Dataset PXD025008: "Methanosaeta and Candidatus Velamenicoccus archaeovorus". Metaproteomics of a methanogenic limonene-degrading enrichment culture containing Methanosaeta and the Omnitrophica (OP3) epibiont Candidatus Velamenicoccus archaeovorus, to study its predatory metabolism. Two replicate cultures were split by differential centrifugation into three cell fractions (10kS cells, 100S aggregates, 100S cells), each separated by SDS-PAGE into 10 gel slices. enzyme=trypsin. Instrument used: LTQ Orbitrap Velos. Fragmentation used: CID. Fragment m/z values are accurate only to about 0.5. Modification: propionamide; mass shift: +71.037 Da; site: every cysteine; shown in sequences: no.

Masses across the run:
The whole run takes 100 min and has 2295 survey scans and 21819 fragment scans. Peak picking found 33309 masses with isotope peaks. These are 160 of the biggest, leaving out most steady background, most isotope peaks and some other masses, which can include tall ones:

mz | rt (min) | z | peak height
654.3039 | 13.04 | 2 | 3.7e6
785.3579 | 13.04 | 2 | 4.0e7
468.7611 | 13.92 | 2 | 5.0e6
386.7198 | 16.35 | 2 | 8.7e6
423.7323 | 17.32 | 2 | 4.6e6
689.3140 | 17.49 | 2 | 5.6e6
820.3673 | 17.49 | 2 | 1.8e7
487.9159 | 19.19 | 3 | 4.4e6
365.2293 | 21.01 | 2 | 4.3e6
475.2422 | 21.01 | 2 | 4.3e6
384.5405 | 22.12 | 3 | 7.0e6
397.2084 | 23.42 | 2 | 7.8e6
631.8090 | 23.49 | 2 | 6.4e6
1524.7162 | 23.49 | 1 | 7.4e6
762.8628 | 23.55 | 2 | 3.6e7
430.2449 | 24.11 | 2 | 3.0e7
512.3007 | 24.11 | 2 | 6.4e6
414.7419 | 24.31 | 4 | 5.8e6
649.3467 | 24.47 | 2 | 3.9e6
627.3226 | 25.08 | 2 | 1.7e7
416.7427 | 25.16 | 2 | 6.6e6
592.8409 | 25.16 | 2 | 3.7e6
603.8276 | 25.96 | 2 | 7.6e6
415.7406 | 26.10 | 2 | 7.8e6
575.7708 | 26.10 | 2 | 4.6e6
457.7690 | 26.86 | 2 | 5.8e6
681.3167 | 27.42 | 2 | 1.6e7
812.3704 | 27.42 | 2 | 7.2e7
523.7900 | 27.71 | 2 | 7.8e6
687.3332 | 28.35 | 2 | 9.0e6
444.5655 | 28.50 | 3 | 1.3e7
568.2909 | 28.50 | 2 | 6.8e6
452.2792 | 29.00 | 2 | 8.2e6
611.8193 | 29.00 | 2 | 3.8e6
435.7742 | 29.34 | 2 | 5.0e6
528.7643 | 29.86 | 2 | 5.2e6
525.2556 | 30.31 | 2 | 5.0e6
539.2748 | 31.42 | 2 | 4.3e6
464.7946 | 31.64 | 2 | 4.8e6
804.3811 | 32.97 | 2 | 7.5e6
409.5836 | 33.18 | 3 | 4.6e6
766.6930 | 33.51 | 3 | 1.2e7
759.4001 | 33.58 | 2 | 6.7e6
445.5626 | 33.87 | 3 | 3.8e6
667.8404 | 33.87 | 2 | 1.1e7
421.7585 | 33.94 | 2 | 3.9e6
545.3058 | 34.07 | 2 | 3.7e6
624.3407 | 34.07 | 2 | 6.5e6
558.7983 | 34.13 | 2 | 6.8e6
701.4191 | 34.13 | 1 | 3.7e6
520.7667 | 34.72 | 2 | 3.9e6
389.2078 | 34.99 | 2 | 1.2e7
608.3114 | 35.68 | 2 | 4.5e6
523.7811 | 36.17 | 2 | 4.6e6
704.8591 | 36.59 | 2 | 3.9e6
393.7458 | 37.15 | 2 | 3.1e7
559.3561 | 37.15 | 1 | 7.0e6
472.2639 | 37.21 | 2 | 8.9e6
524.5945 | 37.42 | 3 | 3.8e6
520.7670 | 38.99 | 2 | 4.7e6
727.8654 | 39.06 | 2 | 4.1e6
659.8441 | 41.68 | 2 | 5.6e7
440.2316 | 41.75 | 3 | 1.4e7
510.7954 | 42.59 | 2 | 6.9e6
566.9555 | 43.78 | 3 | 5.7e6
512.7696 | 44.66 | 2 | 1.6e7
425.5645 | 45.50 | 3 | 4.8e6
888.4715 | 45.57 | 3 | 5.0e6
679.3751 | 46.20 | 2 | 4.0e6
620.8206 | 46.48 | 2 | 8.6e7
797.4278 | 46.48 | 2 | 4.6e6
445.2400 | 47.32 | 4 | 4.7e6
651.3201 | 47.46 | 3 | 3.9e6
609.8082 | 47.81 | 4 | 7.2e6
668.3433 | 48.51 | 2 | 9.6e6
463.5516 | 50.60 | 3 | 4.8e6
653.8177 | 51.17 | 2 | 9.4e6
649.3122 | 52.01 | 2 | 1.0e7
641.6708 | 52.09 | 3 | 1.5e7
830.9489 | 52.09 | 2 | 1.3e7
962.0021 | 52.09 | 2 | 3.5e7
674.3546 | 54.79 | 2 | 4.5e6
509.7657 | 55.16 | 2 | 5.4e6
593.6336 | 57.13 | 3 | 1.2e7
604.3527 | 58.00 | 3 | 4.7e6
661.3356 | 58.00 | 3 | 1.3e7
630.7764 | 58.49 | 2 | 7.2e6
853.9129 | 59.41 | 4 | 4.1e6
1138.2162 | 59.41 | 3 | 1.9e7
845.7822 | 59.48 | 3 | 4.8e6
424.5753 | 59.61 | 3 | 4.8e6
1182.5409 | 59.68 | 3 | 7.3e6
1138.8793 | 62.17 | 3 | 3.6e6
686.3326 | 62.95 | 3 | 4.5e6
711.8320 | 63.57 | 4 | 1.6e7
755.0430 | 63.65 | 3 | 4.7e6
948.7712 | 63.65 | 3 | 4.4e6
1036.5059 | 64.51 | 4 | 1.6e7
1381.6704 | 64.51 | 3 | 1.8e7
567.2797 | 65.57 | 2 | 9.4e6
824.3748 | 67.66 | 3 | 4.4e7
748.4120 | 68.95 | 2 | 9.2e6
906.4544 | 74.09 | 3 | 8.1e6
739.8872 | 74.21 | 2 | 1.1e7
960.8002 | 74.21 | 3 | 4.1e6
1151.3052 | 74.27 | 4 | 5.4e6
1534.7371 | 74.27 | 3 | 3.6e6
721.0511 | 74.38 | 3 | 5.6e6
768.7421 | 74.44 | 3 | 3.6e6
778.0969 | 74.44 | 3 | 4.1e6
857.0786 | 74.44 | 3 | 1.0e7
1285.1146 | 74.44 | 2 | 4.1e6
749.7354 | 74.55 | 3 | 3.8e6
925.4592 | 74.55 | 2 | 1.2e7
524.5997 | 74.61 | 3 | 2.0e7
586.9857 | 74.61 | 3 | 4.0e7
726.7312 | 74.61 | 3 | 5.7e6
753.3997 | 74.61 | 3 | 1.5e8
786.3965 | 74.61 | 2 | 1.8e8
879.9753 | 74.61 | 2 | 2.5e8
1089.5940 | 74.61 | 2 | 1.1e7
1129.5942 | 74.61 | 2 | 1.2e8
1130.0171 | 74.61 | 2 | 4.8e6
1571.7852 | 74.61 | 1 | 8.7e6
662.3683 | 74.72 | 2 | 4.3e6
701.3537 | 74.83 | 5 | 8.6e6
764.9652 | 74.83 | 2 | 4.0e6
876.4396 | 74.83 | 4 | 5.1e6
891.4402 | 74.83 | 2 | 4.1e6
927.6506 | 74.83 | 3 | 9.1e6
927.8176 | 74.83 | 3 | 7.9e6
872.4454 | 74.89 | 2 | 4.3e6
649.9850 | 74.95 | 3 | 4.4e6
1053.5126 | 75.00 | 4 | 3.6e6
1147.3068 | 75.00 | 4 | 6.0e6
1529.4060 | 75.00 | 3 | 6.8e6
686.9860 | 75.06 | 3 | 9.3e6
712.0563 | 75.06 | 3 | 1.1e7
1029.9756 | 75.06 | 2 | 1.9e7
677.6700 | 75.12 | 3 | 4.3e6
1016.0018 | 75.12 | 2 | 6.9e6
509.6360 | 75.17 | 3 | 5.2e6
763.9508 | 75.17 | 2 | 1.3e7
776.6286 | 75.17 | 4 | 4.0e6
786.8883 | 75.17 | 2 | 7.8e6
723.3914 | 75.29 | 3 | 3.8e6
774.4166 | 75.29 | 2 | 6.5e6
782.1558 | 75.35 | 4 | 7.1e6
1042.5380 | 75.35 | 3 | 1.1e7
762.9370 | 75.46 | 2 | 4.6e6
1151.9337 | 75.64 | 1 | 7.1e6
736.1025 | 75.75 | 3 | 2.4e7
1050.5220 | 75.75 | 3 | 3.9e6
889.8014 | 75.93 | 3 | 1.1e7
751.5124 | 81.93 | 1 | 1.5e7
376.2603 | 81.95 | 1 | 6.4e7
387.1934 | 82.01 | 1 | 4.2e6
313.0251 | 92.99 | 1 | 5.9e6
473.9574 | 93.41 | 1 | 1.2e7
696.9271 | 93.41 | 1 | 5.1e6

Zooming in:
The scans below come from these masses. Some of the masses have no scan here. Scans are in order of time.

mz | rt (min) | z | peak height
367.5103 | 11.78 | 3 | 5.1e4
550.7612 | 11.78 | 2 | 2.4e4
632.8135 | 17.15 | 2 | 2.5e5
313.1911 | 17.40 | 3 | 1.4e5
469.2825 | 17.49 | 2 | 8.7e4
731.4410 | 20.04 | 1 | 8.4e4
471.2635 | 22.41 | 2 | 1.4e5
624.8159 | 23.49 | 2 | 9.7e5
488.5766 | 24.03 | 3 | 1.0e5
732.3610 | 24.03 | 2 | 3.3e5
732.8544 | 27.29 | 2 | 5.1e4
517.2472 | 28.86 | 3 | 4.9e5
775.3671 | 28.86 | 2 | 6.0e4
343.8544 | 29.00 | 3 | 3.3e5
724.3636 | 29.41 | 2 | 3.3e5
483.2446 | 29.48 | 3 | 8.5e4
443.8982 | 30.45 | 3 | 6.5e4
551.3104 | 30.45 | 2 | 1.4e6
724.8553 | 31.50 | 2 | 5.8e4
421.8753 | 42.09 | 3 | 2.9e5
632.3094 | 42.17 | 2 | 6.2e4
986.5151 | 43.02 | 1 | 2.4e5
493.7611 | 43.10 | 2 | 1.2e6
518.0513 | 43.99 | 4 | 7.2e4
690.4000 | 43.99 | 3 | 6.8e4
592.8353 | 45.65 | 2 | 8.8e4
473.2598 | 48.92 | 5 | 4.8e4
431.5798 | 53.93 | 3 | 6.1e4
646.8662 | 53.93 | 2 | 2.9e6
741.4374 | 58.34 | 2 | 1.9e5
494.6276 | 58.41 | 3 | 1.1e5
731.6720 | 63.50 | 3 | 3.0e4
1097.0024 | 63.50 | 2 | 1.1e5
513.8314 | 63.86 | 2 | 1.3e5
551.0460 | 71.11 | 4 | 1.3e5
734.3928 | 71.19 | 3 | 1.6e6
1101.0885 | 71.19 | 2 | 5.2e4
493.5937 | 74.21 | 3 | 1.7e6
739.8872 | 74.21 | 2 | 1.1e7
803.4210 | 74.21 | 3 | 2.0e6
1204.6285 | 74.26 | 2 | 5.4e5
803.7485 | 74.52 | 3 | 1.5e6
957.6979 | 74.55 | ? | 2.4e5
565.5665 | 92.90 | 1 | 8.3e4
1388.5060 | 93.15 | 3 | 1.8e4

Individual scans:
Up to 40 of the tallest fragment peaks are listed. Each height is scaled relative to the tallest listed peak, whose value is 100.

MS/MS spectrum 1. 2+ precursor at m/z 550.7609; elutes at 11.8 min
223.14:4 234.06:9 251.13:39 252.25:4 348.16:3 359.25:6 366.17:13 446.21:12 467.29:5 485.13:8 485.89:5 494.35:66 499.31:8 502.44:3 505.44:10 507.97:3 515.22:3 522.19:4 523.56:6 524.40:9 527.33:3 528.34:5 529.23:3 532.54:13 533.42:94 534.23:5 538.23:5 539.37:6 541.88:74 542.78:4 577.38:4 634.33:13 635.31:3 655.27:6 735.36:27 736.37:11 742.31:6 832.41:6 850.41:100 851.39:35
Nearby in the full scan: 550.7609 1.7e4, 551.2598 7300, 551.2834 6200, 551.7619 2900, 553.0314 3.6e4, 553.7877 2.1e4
Possible identities: {"LHDTGMSPSR": "high, 99%"}
Assigned peaks: 223.14 a2; 251.13 b2; 348.16 b3-18; 359.25 y3; 366.17 b3; 446.21 y4; 467.29 b4; 494.35 y9(2+); 524.40 b5; 541.88 parent-18(2+); 577.38 y5; 634.33 y6; 635.31 y6 13C; 655.27 b6; 735.36 y7; 736.37 y7 13C; 742.31 b7; 832.41 y8-18; 850.41 y8; 851.39 y8 13C

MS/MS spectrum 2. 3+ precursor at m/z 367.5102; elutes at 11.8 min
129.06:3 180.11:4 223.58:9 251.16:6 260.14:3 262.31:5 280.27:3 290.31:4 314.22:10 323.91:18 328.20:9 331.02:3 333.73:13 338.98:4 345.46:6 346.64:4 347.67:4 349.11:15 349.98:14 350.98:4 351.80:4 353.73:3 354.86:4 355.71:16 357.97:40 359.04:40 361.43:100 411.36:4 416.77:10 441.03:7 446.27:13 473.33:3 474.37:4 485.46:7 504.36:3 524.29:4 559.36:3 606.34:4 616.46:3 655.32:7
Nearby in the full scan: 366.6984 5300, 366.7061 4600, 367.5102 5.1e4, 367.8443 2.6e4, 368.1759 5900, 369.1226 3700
Same neutral mass as scan 1, at another charge and at about the same time. The peaks in common include that scan's b2, b5, b6 and y4.
Possible identities: {"LHDTGMSPSR": "high, 98%"}
Assigned peaks: 180.11 y3(2+); 223.58 y4(2+); 251.16 b2; 262.31 y2; 328.20 b6(2+); 361.43 parent-18(3+); 416.77 y8-18(2+); 446.27 y4; 524.29 b5; 655.32 b6

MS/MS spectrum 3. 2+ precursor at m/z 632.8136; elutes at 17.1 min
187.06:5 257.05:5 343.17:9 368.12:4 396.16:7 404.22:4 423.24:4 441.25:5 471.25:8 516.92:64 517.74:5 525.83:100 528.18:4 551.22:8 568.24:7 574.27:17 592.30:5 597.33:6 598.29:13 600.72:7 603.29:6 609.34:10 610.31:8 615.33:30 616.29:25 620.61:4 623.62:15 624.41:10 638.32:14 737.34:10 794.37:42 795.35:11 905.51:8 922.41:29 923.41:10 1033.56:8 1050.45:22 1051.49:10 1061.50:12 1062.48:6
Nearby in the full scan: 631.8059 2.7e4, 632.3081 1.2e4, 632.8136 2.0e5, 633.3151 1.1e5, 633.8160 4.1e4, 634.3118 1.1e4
Possible identities: {"TIQQGVSM(+15.99)EAGK": "high, 99%"}
Assigned peaks: 343.17 b3; 404.22 y4; 471.25 b4; 516.92 y10-18(2+); 525.83 y10(2+); 528.18 b5; 551.22 y5; 609.34 b6-18; 623.62 parent-18(2+); 638.32 y6; 737.34 y7; 794.37 y8; 795.35 y8 13C; 905.51 y9-17; 922.41 y9; 923.41 y9 13C; 1050.45 y10; 1051.49 y10 13C; 1061.50 b10; 1062.48 b10 13C

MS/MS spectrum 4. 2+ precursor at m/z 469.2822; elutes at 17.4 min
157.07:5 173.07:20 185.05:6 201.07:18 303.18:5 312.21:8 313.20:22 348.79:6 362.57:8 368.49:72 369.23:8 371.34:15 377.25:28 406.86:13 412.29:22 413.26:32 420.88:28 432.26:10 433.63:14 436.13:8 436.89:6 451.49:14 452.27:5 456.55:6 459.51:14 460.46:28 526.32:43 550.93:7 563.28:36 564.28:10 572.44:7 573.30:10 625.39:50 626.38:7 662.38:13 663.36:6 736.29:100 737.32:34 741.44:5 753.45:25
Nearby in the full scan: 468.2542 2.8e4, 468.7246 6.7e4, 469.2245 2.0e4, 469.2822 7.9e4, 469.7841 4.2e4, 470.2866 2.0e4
Possible identities: {"ALQVITHR": "high, 99%"}
Assigned peaks: 185.05 b2; 312.21 y2; 313.20 b3; 377.25 y6(2+); 412.29 b4; 413.26 y3; 460.46 parent-18(2+); 526.32 y4; 625.39 y5; 626.38 b6; 753.45 y6

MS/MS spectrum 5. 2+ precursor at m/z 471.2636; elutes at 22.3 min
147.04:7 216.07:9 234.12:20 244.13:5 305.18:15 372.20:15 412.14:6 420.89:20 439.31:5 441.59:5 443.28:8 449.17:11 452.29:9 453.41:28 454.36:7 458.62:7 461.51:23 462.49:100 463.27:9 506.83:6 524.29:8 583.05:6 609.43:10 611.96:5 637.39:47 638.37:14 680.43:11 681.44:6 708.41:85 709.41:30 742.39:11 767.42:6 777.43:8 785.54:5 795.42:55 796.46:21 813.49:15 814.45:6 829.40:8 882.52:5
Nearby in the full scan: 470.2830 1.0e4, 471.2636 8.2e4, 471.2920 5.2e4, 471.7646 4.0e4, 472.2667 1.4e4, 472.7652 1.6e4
Possible identities: {"RYFGIASK": "high, 99%"}
Assigned peaks: 147.04 y1; 216.07 y2-18; 234.12 y2; 305.18 y3; 439.31 a3; 449.17 b3-18; 462.49 parent-18(2+); 524.29 b4; 637.39 b5; 638.37 b5 13C; 680.43 a6; 708.41 b6; 709.41 b6 13C; 777.43 b7-18; 785.54 y7; 795.42 b7; 796.46 b7 13C

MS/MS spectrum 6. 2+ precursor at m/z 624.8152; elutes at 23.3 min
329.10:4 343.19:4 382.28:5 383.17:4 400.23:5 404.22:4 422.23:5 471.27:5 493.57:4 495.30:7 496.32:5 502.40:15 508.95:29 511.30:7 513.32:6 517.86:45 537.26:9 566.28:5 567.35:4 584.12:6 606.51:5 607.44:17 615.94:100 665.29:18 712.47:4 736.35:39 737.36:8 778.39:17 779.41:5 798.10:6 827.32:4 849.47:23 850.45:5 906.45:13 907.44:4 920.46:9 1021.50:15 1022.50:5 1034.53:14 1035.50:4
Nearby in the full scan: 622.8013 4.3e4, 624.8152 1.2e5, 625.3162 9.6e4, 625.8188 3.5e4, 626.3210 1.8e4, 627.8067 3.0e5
Against scan 3, this peptide measures about 16.00 Da lighter. Shared peaks include scan 3's b3, b4 and y4. Shifted by that mass, divided by the ion's charge: scan 3's y8 to 778.39, y9 to 906.45, y10 to 1034.53, y10(2+) to 517.86.
Possible identities: {"TIQQGVSMEAGK": "fairly high, 90%"}
Assigned peaks: 343.19 b3; 404.22 y4; 471.27 b4; 508.95 y10-18(2+); 511.30 b5-17; 517.86 y10(2+); 615.94 parent-18(2+); 778.39 y8; 779.41 y8 13C; 827.32 b8-18; 906.45 y9; 907.44 y9 13C; 1034.53 y10; 1035.50 y10 13C

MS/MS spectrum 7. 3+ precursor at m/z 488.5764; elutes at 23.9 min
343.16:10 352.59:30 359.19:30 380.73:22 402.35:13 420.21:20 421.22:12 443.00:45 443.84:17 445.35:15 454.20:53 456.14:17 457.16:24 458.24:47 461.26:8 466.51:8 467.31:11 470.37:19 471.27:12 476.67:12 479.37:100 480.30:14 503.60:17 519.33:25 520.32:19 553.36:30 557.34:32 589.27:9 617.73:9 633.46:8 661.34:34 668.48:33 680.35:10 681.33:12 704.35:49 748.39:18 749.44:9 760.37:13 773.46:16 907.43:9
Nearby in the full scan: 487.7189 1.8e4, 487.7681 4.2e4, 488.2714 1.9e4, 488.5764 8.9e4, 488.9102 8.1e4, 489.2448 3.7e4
Possible identities: {"TQTSNEVM(+15.99)VVSPR": "high, 99%"}
Assigned peaks: 352.59 y6(2+); 359.19 y3; 380.73 b7(2+); 402.35 y7(2+); 445.35 b8-18(2+); 454.20 b8(2+); 458.24 y4; 466.51 y8(2+); 553.36 b10(2+); 557.34 y5; 617.73 y11(2+); 661.34 b6; 704.35 y6; 760.37 b7; 907.43 b8

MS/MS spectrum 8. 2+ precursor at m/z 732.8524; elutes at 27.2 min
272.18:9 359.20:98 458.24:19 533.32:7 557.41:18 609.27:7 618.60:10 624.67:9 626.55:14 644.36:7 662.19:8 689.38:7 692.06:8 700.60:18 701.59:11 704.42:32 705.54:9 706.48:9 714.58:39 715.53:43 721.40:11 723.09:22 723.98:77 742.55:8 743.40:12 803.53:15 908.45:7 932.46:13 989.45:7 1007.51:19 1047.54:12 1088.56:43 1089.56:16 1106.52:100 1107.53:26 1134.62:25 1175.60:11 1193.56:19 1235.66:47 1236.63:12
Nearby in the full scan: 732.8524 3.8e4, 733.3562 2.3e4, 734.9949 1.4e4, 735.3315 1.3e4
Relative to scan 7, the neutral mass is about 0.98 Da heavier. Recurring here: that scan's y3, y4, y5 and y6.
Possible identities: {"TQTSN(+0.98)EVM(+15.99)VVSPR": "high, 99%"}
Assigned peaks: 272.18 y2; 359.20 y3; 458.24 y4; 533.32 b5; 557.41 y5; 609.27 y11-18(2+); 618.60 y11(2+); 644.36 b6-18; 662.19 b6; 704.42 y6; 705.54 y6 13C; 723.98 parent-18(2+); 743.40 b7-18; 803.53 y7; 908.45 b8; 932.46 y8; 989.45 b9-18; 1007.51 b9; 1047.54 y9; 1088.56 b10-18; 1106.52 b10; 1107.53 b10 13C; 1134.62 y10; 1175.60 b11-18; 1193.56 b11; 1235.66 y11; 1236.63 y11 13C

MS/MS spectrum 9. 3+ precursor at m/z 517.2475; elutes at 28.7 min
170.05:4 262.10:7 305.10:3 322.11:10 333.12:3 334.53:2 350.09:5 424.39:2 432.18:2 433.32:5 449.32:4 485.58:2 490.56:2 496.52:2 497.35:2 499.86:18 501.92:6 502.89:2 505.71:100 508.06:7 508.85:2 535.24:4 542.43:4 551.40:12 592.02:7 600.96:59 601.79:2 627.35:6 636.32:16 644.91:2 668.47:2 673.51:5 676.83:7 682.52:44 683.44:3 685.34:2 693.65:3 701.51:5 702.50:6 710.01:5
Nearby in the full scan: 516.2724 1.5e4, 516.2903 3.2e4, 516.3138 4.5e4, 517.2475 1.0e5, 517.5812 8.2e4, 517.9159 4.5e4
Possible identities: {"WYVVHTQTGSEDK": "high, 99%"}
Assigned peaks: 262.10 y2; 322.11 a2; 350.09 b2; 433.32 y8(2+); 501.92 y9(2+); 535.24 y5; 551.40 y10(2+); 600.96 y11(2+); 636.32 y6; 644.91 b11(2+); 682.52 y12(2+); 685.34 b5; 702.50 b12(2+)

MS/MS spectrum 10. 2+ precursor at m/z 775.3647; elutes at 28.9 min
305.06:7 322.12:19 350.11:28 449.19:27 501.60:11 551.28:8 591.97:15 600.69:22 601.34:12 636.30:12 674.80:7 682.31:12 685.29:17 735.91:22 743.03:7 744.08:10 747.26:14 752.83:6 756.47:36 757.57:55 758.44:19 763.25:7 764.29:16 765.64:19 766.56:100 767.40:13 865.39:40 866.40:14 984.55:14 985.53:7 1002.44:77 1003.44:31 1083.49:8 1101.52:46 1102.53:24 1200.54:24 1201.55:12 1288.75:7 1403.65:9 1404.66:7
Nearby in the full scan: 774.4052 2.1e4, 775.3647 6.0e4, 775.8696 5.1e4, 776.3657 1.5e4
Same neutral mass as scan 9, at another charge and at about the same time. Shared peaks include scan 9's b2, b5, y6, y9(2+), y10(2+), y11(2+) and y12(2+).
Possible identities: {"WYVVHTQTGSEDK": "high, 99%"}
Assigned peaks: 322.12 a2; 350.11 b2; 449.19 b3; 501.60 y9(2+); 551.28 y10(2+); 591.97 y11-18(2+); 600.69 y11(2+); 636.30 y6; 682.31 y12(2+); 685.29 b5; 747.26 y7-17; 764.29 y7; 766.56 parent-18(2+); 865.39 y8; 866.40 y8 13C; 1002.44 y9; 1003.44 y9 13C; 1083.49 y10-18; 1101.52 y10; 1102.53 y10 13C; 1200.54 y11; 1201.55 y11 13C; 1288.75 b11; 1403.65 b12; 1404.66 b12 13C

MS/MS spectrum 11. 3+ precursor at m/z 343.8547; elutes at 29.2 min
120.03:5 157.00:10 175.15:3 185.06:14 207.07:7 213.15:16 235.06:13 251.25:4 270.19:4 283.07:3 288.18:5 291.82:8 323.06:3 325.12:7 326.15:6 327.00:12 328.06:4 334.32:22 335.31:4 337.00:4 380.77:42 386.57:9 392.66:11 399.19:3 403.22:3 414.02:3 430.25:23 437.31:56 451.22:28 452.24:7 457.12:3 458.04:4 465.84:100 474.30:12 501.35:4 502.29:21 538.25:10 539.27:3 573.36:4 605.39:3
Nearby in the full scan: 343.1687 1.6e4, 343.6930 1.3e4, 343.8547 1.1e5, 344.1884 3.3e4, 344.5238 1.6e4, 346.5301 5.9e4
Possible identities: {"VGIGYDIHR": "high, 99%"}
Assigned peaks: 157.00 b2; 175.15 y1; 213.15 y3(2+); 270.19 b3; 327.00 b4; 380.77 y6(2+); 437.31 y7(2+); 465.84 y8(2+); 605.39 b6

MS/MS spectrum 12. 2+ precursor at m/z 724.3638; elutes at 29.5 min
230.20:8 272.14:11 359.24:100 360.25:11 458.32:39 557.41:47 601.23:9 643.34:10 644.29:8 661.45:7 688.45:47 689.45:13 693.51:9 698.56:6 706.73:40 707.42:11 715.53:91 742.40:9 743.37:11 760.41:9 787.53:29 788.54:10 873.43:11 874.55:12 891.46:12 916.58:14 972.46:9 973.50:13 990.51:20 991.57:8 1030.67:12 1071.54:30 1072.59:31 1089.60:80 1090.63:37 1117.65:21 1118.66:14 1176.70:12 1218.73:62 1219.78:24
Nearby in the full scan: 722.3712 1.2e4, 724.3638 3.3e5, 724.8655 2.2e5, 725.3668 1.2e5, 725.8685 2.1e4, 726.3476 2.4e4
Relative to scan 7, the neutral mass is about 15.99 Da lighter. Recurring here: scan 7's b6, b7, y3, y4 and y5. Moved by the same mass: scan 7's b8 to 891.46, y6 to 688.45.
Possible identities: {"TQTSNEVMVVSPR": "high, 99%"}
Assigned peaks: 230.20 b2; 272.14 y2; 359.24 y3; 360.25 y3 13C; 458.32 y4; 557.41 y5; 643.34 b6-18; 661.45 b6; 688.45 y6; 689.45 y6 13C; 715.53 parent-18(2+); 742.40 b7-18; 743.37 b7-17; 760.41 b7; 787.53 y7; 788.54 y7 13C; 873.43 b8-18; 891.46 b8; 916.58 y8; 972.46 b9-18; 973.50 b9-17; 990.51 b9; 991.57 b9 13C; 1030.67 y9; 1071.54 b10-18; 1072.59 b10-17; 1089.60 b10; 1090.63 b10 13C; 1117.65 y10; 1118.66 y10 13C; 1176.70 b11; 1218.73 y11; 1219.78 y11 13C

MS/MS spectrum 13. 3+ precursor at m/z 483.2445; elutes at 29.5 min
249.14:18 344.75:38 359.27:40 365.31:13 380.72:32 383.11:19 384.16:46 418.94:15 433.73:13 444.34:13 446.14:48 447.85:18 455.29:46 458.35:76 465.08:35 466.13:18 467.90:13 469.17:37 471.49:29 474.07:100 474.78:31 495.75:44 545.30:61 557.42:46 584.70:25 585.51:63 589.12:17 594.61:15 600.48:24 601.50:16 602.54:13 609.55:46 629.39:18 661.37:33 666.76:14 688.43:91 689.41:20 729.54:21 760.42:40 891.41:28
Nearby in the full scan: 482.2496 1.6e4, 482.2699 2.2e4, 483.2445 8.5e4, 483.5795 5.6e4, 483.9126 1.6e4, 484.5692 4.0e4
The same neutral mass as scan 12, at another charge and at about the same time. The peaks in common include scan 12's b6, b7, b8, y3, y4, y5 and y6.
Possible identities: {"TQTSNEVMVVSPR": "high, 99%"}
Assigned peaks: 344.75 y6(2+); 359.27 y3; 380.72 b7(2+); 446.14 b8(2+); 458.35 y4; 495.75 b9(2+); 545.30 b10(2+); 557.42 y5; 589.12 b11(2+); 661.37 b6; 688.43 y6; 689.41 y6 13C; 760.42 b7; 891.41 b8

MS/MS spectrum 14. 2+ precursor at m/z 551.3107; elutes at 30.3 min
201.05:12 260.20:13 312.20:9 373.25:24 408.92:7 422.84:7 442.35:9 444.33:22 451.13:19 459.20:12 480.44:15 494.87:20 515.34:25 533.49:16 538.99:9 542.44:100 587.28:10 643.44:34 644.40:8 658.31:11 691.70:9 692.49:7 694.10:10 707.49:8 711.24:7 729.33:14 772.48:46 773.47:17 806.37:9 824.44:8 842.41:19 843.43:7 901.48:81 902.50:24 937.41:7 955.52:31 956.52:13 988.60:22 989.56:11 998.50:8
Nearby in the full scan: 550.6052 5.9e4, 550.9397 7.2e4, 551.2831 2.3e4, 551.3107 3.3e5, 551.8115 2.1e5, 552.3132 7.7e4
Possible identities: {"LSEEQAALIK": "high, 99%"}
Assigned peaks: 201.05 b2; 260.20 y2; 312.20 b3-18; 373.25 y3; 442.35 y8-18(2+); 444.33 y4; 459.20 b4; 494.87 y9(2+); 515.34 y5; 542.44 parent-18(2+); 587.28 b5; 643.44 y6; 644.40 y6 13C; 658.31 b6; 711.24 b7-18; 729.33 b7; 772.48 y7; 773.47 y7 13C; 824.44 b8-18; 842.41 b8; 843.43 b8 13C; 901.48 y8; 902.50 y8 13C; 937.41 b9-18; 955.52 b9; 956.52 b9 13C; 988.60 y9; 989.56 y9 13C

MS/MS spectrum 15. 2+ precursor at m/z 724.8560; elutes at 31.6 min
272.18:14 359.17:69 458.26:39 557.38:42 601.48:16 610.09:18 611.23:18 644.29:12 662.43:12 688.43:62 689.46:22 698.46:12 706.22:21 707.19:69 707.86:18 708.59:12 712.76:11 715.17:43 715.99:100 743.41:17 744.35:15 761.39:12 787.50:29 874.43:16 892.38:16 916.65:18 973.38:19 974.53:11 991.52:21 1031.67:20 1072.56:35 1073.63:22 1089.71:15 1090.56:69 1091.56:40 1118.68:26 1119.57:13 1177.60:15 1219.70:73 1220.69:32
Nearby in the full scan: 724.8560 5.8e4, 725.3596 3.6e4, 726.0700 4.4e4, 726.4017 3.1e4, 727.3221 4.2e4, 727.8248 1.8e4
Against scan 12, this peptide measures about 0.98 Da heavier. The peaks in common include that scan's y2, y3, y4, y5, y6, y7 and y8.
Possible identities: {"TQTSN(+0.98)EVMVVSPR": "high, 98%"}
Assigned peaks: 272.18 y2; 359.17 y3; 458.26 y4; 557.38 y5; 601.48 y11-18(2+); 644.29 b6-18; 662.43 b6; 688.43 y6; 689.46 y6 13C; 715.99 parent-18(2+); 743.41 b7-18; 761.39 b7; 787.50 y7; 874.43 b8-18; 892.38 b8; 916.65 y8; 973.38 b9-18; 991.52 b9; 1031.67 y9; 1072.56 b10-18; 1090.56 b10; 1091.56 b10 13C; 1118.68 y10; 1119.57 y10 13C; 1177.60 b11; 1219.70 y11; 1220.69 y11 13C

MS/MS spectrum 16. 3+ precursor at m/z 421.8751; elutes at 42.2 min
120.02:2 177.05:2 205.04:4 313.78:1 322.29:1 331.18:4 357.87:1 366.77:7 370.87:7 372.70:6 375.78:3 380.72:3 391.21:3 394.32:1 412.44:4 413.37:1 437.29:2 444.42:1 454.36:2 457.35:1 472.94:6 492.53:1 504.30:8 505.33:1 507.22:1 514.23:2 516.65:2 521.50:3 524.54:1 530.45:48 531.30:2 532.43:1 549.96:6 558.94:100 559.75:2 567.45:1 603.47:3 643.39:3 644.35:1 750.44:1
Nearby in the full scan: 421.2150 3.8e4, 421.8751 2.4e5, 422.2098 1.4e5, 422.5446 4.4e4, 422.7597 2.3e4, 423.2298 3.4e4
Possible identities: {"FGN(+0.98)GHFVLSER": "high, 98%"}
Assigned peaks: 177.05 a2; 205.04 b2; 331.18 b6(2+); 375.78 y6(2+); 380.72 b7(2+); 391.21 y3; 472.94 y8(2+); 504.30 y4; 505.33 y4 13C; 514.23 b5; 530.45 y9(2+); 549.96 y10-18(2+); 558.94 y10(2+); 603.47 y5; 750.44 y6

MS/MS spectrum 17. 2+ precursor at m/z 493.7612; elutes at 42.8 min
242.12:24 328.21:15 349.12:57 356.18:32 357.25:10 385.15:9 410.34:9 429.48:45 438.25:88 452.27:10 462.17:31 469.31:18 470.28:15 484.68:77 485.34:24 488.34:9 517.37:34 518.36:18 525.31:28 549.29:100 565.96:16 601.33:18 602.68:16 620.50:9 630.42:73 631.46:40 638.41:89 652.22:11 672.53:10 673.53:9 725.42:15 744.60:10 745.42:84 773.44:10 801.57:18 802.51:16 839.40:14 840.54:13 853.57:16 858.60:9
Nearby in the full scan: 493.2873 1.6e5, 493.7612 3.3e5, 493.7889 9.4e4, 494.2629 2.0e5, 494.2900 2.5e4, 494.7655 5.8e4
Possible identities: {"GLAPVSLSQD": "high, 99%"}
Assigned peaks: 242.12 b3; 349.12 y3; 438.25 b5; 462.17 y4; 484.68 parent-18(2+); 525.31 b6; 549.29 y5; 638.41 b7; 725.42 b8; 745.42 y7; 853.57 b9

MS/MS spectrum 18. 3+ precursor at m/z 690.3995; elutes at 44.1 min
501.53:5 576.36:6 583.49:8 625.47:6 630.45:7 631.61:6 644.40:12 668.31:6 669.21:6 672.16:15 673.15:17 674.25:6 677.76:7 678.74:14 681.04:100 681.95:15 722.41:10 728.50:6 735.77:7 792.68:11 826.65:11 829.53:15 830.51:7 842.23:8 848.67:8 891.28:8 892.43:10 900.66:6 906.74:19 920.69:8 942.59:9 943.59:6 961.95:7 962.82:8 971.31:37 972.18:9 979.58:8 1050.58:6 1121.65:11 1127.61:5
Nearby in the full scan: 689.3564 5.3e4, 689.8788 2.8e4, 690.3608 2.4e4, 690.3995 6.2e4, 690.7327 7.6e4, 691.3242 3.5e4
Possible identities: {"KEEVLVASTGIIGKPLATDK": "fairly high, 90%"}
Assigned peaks: 644.40 y6; 792.68 y16(2+); 829.53 y8; 830.51 y8 13C; 842.23 y17(2+); 906.74 y18(2+); 942.59 y9; 943.59 y9 13C; 971.31 y19(2+); 1127.61 b11

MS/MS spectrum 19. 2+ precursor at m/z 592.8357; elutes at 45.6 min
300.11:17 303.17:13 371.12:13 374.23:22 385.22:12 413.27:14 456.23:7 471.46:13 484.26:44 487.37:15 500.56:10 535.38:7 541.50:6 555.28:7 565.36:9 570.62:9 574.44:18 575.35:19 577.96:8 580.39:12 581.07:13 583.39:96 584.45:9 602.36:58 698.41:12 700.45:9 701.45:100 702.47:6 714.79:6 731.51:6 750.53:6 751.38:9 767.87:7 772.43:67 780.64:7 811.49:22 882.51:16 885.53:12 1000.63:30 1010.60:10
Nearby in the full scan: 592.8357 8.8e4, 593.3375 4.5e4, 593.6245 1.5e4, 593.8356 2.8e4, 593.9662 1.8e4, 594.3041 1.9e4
Possible identities: {"IADLAVDIAQR": "high, 99%"}
Assigned peaks: 300.11 b3; 303.17 y2; 374.23 y3; 385.22 a4; 413.27 b4; 456.23 a5; 484.26 b5; 487.37 y4; 555.28 a6; 565.36 b6-18; 583.39 b6; 584.45 b6 13C; 602.36 y5; 698.41 b7; 701.45 y6; 702.47 y6 13C; 772.43 y7; 811.49 b8; 882.51 b9; 885.53 y8; 1000.63 y9; 1010.60 b10

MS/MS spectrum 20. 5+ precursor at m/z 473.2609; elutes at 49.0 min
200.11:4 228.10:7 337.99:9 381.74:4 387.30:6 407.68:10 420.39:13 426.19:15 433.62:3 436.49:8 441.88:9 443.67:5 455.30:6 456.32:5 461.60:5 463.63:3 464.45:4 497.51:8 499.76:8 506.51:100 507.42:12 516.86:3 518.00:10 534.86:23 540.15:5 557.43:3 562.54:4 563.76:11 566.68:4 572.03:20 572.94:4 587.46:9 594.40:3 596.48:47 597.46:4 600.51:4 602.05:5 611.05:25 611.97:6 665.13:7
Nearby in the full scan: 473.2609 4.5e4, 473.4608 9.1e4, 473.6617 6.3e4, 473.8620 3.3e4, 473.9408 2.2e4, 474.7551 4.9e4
Possible identities: {"VQVDKPAGAPAWMPDKIWKPK": "fairly high, 90%"}
Assigned peaks: 200.11 a2; 228.10 b2; 506.51 y8(2+); 518.00 b11(2+); 572.03 y9(2+); 596.48 b17-18(3+); 611.05 b12(2+)

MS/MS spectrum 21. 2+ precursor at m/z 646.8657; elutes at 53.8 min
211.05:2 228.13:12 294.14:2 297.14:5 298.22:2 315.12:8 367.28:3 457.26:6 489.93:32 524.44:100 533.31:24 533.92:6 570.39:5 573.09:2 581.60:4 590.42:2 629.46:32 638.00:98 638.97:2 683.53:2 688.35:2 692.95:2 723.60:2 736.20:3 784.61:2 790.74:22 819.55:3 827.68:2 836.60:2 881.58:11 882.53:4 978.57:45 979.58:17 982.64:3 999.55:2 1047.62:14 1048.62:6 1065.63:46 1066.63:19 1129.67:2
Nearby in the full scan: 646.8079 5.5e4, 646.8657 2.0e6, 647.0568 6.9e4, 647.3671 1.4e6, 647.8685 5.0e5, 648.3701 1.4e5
Possible identities: {"LNSPPTILYFK": "high, 99%"}
Assigned peaks: 211.05 b2-17; 228.13 b2; 294.14 y2; 297.14 b3-18; 315.12 b3; 457.26 y3; 489.93 y8(2+); 524.44 y9-18(2+); 533.31 y9(2+); 570.39 y4; 590.42 y10(2+); 638.00 parent-18(2+); 784.61 y6; 819.55 b8-17; 836.60 b8; 881.58 y7; 882.53 y7 13C; 978.57 y8; 979.58 y8 13C; 982.64 b9-17; 999.55 b9; 1047.62 y9-18; 1065.63 y9; 1066.63 y9 13C; 1129.67 b10-17

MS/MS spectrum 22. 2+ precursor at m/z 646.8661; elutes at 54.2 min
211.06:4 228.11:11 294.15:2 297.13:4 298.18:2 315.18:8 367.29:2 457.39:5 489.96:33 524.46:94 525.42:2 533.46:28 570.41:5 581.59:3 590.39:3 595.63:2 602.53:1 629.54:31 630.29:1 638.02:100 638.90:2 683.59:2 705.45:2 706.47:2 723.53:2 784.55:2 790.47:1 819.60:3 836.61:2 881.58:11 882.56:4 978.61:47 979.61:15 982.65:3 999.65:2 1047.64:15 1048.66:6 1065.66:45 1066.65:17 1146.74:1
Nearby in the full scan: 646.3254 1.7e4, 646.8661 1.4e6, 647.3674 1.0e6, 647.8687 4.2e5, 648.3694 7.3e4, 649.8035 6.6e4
The same precursor as scan 21 and at about the same time. Shared peaks include scan 21's y4, y6, y7, y8, y8(2+), y9, y9(2+) and y10(2+).
Possible identities: {"LNSPPTILYFK": "high, 99%"}
Assigned peaks: 211.06 b2-17; 228.11 b2; 294.15 y2; 297.13 b3-18; 315.18 b3; 457.39 y3; 489.96 y8(2+); 524.46 y9-18(2+); 533.46 y9(2+); 570.41 y4; 581.59 y10-18(2+); 590.39 y10(2+); 638.02 parent-18(2+); 705.45 b7-18; 723.53 b7; 784.55 y6; 819.60 b8-17; 836.61 b8; 881.58 y7; 882.56 y7 13C; 978.61 y8; 979.61 y8 13C; 982.65 b9-17; 999.65 b9; 1047.64 y9-18; 1065.66 y9; 1066.65 y9 13C; 1146.74 b10

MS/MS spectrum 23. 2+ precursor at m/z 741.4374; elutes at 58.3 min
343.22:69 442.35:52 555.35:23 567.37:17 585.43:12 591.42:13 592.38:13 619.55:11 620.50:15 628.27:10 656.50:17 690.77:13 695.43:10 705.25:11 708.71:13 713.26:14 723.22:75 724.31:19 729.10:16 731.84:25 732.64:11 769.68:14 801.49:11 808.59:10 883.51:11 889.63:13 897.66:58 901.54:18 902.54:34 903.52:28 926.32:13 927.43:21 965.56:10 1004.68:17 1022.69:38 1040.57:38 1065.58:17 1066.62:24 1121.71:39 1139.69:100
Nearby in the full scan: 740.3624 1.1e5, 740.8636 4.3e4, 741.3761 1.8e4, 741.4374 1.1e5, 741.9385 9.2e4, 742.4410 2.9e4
Possible identities: {"ELQTIQLTLVPAR": "high, 99%"}
Assigned peaks: 343.22 y3 or a3; 442.35 y4; 555.35 y5; 567.37 b5-18; 585.43 b5; 620.50 y11(2+); 656.50 y6; 695.43 b6-18; 713.26 b6; 769.68 y7; 808.59 b7-18; 897.66 y8; 927.43 b8; 1022.69 b9-18; 1040.57 b9; 1121.71 b10-18; 1139.69 b10

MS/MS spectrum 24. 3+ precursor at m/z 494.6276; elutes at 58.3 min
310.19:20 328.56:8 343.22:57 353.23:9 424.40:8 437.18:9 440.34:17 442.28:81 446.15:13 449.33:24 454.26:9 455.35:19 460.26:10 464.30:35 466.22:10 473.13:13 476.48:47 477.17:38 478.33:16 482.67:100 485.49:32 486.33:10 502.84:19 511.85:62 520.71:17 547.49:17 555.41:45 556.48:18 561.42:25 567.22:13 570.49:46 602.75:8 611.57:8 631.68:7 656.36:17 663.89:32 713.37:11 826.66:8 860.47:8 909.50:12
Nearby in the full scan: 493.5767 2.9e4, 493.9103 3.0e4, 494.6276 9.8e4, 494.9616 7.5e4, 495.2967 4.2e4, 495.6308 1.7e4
The same neutral mass as scan 23, in a different charge state and at about the same time. Recurring here: that scan's b6, y4, y5 and y6.
Possible identities: {"ELQTIQLTLVPAR": "high, 99%"}
Assigned peaks: 328.56 y6(2+); 343.22 y3; 353.23 b3-18; 424.40 y4-18; 442.28 y4; 449.33 y8(2+); 454.26 b4-18; 455.35 b8-18(2+) or b4-17; 464.30 b8(2+); 511.85 b9-18(2+); 520.71 b9(2+); 547.49 y10-18(2+); 555.41 y5; 561.42 b10-18(2+); 570.49 b10(2+); 611.57 y11-18(2+); 656.36 y6; 713.37 b6; 826.66 b7; 909.50 b8-18

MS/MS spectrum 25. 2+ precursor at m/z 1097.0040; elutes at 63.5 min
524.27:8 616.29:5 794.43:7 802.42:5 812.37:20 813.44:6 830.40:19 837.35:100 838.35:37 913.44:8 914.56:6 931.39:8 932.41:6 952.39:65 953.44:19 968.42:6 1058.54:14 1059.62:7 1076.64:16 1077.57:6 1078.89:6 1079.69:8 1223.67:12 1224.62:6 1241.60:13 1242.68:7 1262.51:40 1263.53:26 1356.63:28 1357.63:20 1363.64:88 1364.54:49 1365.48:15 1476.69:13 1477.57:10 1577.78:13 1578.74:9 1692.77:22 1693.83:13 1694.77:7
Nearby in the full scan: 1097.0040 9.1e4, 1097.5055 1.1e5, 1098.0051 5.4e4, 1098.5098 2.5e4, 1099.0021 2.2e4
Possible identities: {"TGVSGVDTITYFDPTDYDAR": "fairly high, 90%"}
Assigned peaks: 524.27 y4; 616.29 b7; 802.42 a9; 812.37 b9-18; 830.40 b9; 837.35 y7; 838.35 y7 13C; 913.44 b10-18; 931.39 b10; 932.41 b10 13C; 952.39 y8; 953.44 y8 13C; 968.42 y17(2+); 1076.64 b11-18; 1077.57 b11-18 13C; 1223.67 b12-18; 1241.60 b12; 1242.68 b12 13C; 1262.51 y10; 1263.53 y10 13C; 1356.63 b13; 1357.63 b13 13C; 1363.64 y11; 1364.54 y11 13C; 1476.69 y12; 1477.57 y12 13C; 1577.78 y13; 1578.74 y13 13C; 1692.77 y14; 1693.83 y14 13C

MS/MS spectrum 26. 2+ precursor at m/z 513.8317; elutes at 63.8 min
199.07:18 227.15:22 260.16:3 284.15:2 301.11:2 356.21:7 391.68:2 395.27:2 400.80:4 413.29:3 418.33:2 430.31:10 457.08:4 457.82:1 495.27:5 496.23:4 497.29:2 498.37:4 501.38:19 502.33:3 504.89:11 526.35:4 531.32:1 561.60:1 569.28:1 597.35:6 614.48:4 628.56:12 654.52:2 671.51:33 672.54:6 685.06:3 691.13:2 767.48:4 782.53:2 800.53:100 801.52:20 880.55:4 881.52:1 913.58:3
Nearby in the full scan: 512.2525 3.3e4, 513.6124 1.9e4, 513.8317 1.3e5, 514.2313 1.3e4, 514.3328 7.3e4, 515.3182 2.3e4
Possible identities: {"LLEGIAGILK": "high, 99%"}
Assigned peaks: 199.07 a2; 227.15 b2; 260.16 y2; 356.21 b3; 395.27 b4-18; 400.80 y8(2+); 430.31 y4; 498.37 a5; 501.38 y5; 502.33 y5 13C; 504.89 parent-18(2+); 526.35 b5; 597.35 b6; 614.48 y6; 671.51 y7; 672.54 y7 13C; 767.48 b8; 782.53 y8-18; 800.53 y8; 801.52 y8 13C; 880.55 b9; 881.52 b9 13C; 913.58 y9

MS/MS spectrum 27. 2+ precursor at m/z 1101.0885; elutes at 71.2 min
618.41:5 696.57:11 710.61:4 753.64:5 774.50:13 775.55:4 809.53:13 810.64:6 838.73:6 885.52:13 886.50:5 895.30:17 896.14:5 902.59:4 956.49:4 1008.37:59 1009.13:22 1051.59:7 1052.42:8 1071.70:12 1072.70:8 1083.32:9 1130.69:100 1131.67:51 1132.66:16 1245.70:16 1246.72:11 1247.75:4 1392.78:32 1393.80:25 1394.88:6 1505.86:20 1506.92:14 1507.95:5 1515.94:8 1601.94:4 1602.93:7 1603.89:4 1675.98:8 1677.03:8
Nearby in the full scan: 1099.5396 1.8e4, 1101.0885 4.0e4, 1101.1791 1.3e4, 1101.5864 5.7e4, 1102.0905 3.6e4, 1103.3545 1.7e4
Possible identities: {"VSPELGLIFDPMKGVVSEQR": "high, 99%"}
Assigned peaks: 618.41 y5; 696.57 b7; 753.64 y13(2+); 774.50 y7; 775.55 y7 13C; 809.53 b8; 810.64 b8 13C; 838.73 y15(2+); 885.52 y8-17 or b17(2+); 895.30 y16(2+); 902.59 y8; 956.49 b9; 1008.37 y18(2+); 1051.59 y19(2+); 1071.70 b10; 1072.70 b10 13C; 1130.69 y10; 1131.67 y10 13C; 1245.70 y11; 1246.72 y11 13C; 1392.78 y12; 1393.80 y12 13C; 1505.86 y13; 1506.92 y13 13C; 1601.94 y14-17; 1675.98 y15; 1677.03 y15 13C

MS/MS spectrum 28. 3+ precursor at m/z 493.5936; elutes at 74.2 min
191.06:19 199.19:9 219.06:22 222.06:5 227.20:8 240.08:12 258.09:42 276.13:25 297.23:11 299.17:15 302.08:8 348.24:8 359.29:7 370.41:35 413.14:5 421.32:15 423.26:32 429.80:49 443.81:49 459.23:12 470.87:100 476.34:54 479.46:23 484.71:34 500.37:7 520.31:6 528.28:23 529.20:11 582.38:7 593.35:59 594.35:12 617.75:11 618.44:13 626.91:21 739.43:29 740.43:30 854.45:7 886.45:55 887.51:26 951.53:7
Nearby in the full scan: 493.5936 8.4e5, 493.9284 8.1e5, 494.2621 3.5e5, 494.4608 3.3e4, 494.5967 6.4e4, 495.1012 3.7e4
Possible identities: {"LIDWPNFVAFEK": "high, 99%"}
Assigned peaks: 199.19 a2; 227.20 b2; 276.13 y2; 297.23 y5(2+); 370.41 b6(2+); 423.26 y3; 443.81 b7(2+); 476.34 y8(2+); 500.37 a4; 528.28 b4; 593.35 y5; 594.35 y5 13C; 626.91 y10(2+); 739.43 b6; 740.43 y6; 854.45 y7; 886.45 b7; 887.51 b7 13C; 951.53 y8

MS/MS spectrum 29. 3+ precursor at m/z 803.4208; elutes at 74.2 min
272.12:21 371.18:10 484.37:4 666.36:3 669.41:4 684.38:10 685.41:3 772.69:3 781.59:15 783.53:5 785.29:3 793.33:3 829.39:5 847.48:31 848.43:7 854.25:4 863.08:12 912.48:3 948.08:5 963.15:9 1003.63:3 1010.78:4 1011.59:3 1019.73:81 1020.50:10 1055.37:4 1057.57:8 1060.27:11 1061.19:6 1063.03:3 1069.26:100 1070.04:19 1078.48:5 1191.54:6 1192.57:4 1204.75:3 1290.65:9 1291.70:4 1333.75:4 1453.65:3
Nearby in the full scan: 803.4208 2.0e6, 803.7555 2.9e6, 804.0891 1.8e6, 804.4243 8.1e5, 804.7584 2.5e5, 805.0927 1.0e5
Possible identities: {"LAVETGLYPIFEYENGQLVPR": "high, 99%"}
Assigned peaks: 272.12 y2; 371.18 y3; 484.37 y4; 666.36 b7-18; 669.41 y6; 684.38 b7; 685.41 b7 13C; 781.59 y13(2+); 783.53 y7; 829.39 b8-18; 847.48 b8; 848.43 b8 13C; 863.08 y14(2+); 912.48 y8; 948.08 y16(2+); 963.15 b17(2+); 1019.73 b18(2+); 1060.27 b19-18(2+); 1063.03 y18(2+); 1069.26 b19(2+); 1333.75 b12

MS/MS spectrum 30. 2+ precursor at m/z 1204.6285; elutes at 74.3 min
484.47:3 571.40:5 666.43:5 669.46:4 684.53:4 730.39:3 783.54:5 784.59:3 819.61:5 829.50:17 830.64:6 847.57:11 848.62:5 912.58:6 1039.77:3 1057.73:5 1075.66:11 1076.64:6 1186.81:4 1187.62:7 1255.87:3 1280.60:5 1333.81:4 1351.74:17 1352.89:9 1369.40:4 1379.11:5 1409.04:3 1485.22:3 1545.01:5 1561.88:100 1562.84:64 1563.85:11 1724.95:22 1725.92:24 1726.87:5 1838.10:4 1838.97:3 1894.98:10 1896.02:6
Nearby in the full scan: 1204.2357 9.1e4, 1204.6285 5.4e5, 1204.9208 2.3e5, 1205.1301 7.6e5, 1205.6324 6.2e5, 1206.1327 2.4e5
The same neutral mass as scan 29, in a different charge state and at about the same time. Shared peaks include scan 29's b7, b8, b12, y4, y6, y7 and y8.
Possible identities: {"LAVETGLYPIFEYENGQLVPR": "high, 99%"}
Assigned peaks: 484.47 y4; 571.40 b6; 666.43 b7-18; 669.46 y6; 684.53 b7; 783.54 y7; 784.59 y7 13C; 819.61 a8; 829.50 b8-18; 830.64 b8-18 13C; 847.57 b8; 848.62 b8 13C; 912.58 y8; 1039.77 b10-18; 1057.73 b10; 1075.66 y9; 1076.64 y9 13C; 1187.62 y10-17; 1333.81 b12; 1351.74 y11; 1352.89 y11 13C; 1561.88 y13; 1562.84 y13 13C; 1724.95 y14; 1725.92 y14 13C; 1838.10 y15; 1838.97 y15 13C; 1894.98 y16; 1896.02 y16 13C

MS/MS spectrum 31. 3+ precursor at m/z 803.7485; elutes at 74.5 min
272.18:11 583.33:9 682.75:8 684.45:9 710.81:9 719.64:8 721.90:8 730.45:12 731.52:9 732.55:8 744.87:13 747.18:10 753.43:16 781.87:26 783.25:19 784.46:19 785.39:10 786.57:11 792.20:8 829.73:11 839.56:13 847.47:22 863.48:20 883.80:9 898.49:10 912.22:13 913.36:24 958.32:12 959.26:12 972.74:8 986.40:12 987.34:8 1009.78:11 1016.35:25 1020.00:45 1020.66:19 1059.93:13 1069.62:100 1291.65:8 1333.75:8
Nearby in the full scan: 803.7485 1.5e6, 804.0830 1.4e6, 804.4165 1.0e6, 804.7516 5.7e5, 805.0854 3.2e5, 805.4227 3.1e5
Relative to scan 30, this peptide measures about 0.98 Da heavier. The peaks in common include scan 30's b7, b8 and b12.
Possible identities: {"LAVETGLYPIFEYEN(+0.98)GQLVPR": "fairly high, 85%", "LAVETGLYPIFEYENGQ(+0.98)LVPR": "very low, 5%"}
Assigned peaks for the first candidate: 272.18 y2; 684.45 b7; 781.87 y13(2+); 784.46 y7; 785.39 y7 13C; 847.47 b8; 863.48 y14(2+); 913.36 y8; 1020.00 b18(2+); 1069.62 b19(2+); 1333.75 b12

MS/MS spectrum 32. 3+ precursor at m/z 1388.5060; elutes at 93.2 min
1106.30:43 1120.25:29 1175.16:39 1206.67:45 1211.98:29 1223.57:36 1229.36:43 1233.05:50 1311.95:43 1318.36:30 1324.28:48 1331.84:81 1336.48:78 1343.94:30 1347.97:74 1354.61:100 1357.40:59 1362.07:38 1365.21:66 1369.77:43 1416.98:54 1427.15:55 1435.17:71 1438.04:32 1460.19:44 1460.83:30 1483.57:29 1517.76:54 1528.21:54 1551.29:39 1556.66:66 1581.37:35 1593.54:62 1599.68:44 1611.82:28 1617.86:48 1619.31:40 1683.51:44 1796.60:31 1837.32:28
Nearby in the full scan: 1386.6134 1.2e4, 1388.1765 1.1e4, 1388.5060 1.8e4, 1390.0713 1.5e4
Possible identities: unidentified

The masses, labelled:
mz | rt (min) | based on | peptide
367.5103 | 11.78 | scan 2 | LHDTGMSPSR
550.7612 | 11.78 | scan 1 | LHDTGMSPSR
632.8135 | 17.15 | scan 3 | TIQQGVSM(+15.99)EAGK
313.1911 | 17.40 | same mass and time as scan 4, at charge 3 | ALQVITHR
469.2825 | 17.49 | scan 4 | ALQVITHR
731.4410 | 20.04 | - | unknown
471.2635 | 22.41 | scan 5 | RYFGIASK
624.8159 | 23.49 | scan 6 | TIQQGVSMEAGK
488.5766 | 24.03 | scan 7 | TQTSNEVM(+15.99)VVSPR
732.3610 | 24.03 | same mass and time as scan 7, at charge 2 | TQTSNEVM(+15.99)VVSPR
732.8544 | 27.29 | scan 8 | TQTSN(+0.98)EVM(+15.99)VVSPR
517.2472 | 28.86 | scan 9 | WYVVHTQTGSEDK
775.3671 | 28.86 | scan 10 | WYVVHTQTGSEDK
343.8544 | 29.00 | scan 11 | VGIGYDIHR
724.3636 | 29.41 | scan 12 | TQTSNEVMVVSPR
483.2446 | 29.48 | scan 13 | TQTSNEVMVVSPR
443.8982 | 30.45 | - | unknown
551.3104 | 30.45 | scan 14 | LSEEQAALIK
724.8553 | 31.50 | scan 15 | TQTSN(+0.98)EVMVVSPR
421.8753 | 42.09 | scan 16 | FGN(+0.98)GHFVLSER
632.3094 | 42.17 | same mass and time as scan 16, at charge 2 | FGN(+0.98)GHFVLSER
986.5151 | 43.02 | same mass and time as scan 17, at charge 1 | GLAPVSLSQD
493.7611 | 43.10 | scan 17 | GLAPVSLSQD
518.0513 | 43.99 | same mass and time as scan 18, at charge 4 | KEEVLVASTGIIGKPLATDK
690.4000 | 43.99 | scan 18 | KEEVLVASTGIIGKPLATDK
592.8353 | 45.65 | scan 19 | IADLAVDIAQR
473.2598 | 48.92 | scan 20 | VQVDKPAGAPAWMPDKIWKPK
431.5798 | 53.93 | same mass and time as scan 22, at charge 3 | LNSPPTILYFK
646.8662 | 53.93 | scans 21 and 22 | LNSPPTILYFK
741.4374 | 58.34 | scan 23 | ELQTIQLTLVPAR
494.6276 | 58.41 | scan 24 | ELQTIQLTLVPAR
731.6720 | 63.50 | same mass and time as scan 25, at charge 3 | TGVSGVDTITYFDPTDYDAR
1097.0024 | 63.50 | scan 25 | TGVSGVDTITYFDPTDYDAR
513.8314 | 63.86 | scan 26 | LLEGIAGILK
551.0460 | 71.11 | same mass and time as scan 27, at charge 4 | VSPELGLIFDPMKGVVSEQR
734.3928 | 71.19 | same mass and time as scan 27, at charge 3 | VSPELGLIFDPMKGVVSEQR
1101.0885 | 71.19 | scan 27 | VSPELGLIFDPMKGVVSEQR
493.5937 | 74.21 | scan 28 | LIDWPNFVAFEK
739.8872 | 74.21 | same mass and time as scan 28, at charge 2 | LIDWPNFVAFEK
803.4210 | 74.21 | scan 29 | LAVETGLYPIFEYENGQLVPR
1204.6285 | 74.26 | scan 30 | LAVETGLYPIFEYENGQLVPR
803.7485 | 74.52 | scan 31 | LAVETGLYPIFEYEN(+0.98)GQLVPR (site uncertain)
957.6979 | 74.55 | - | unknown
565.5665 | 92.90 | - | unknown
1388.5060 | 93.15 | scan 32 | unknown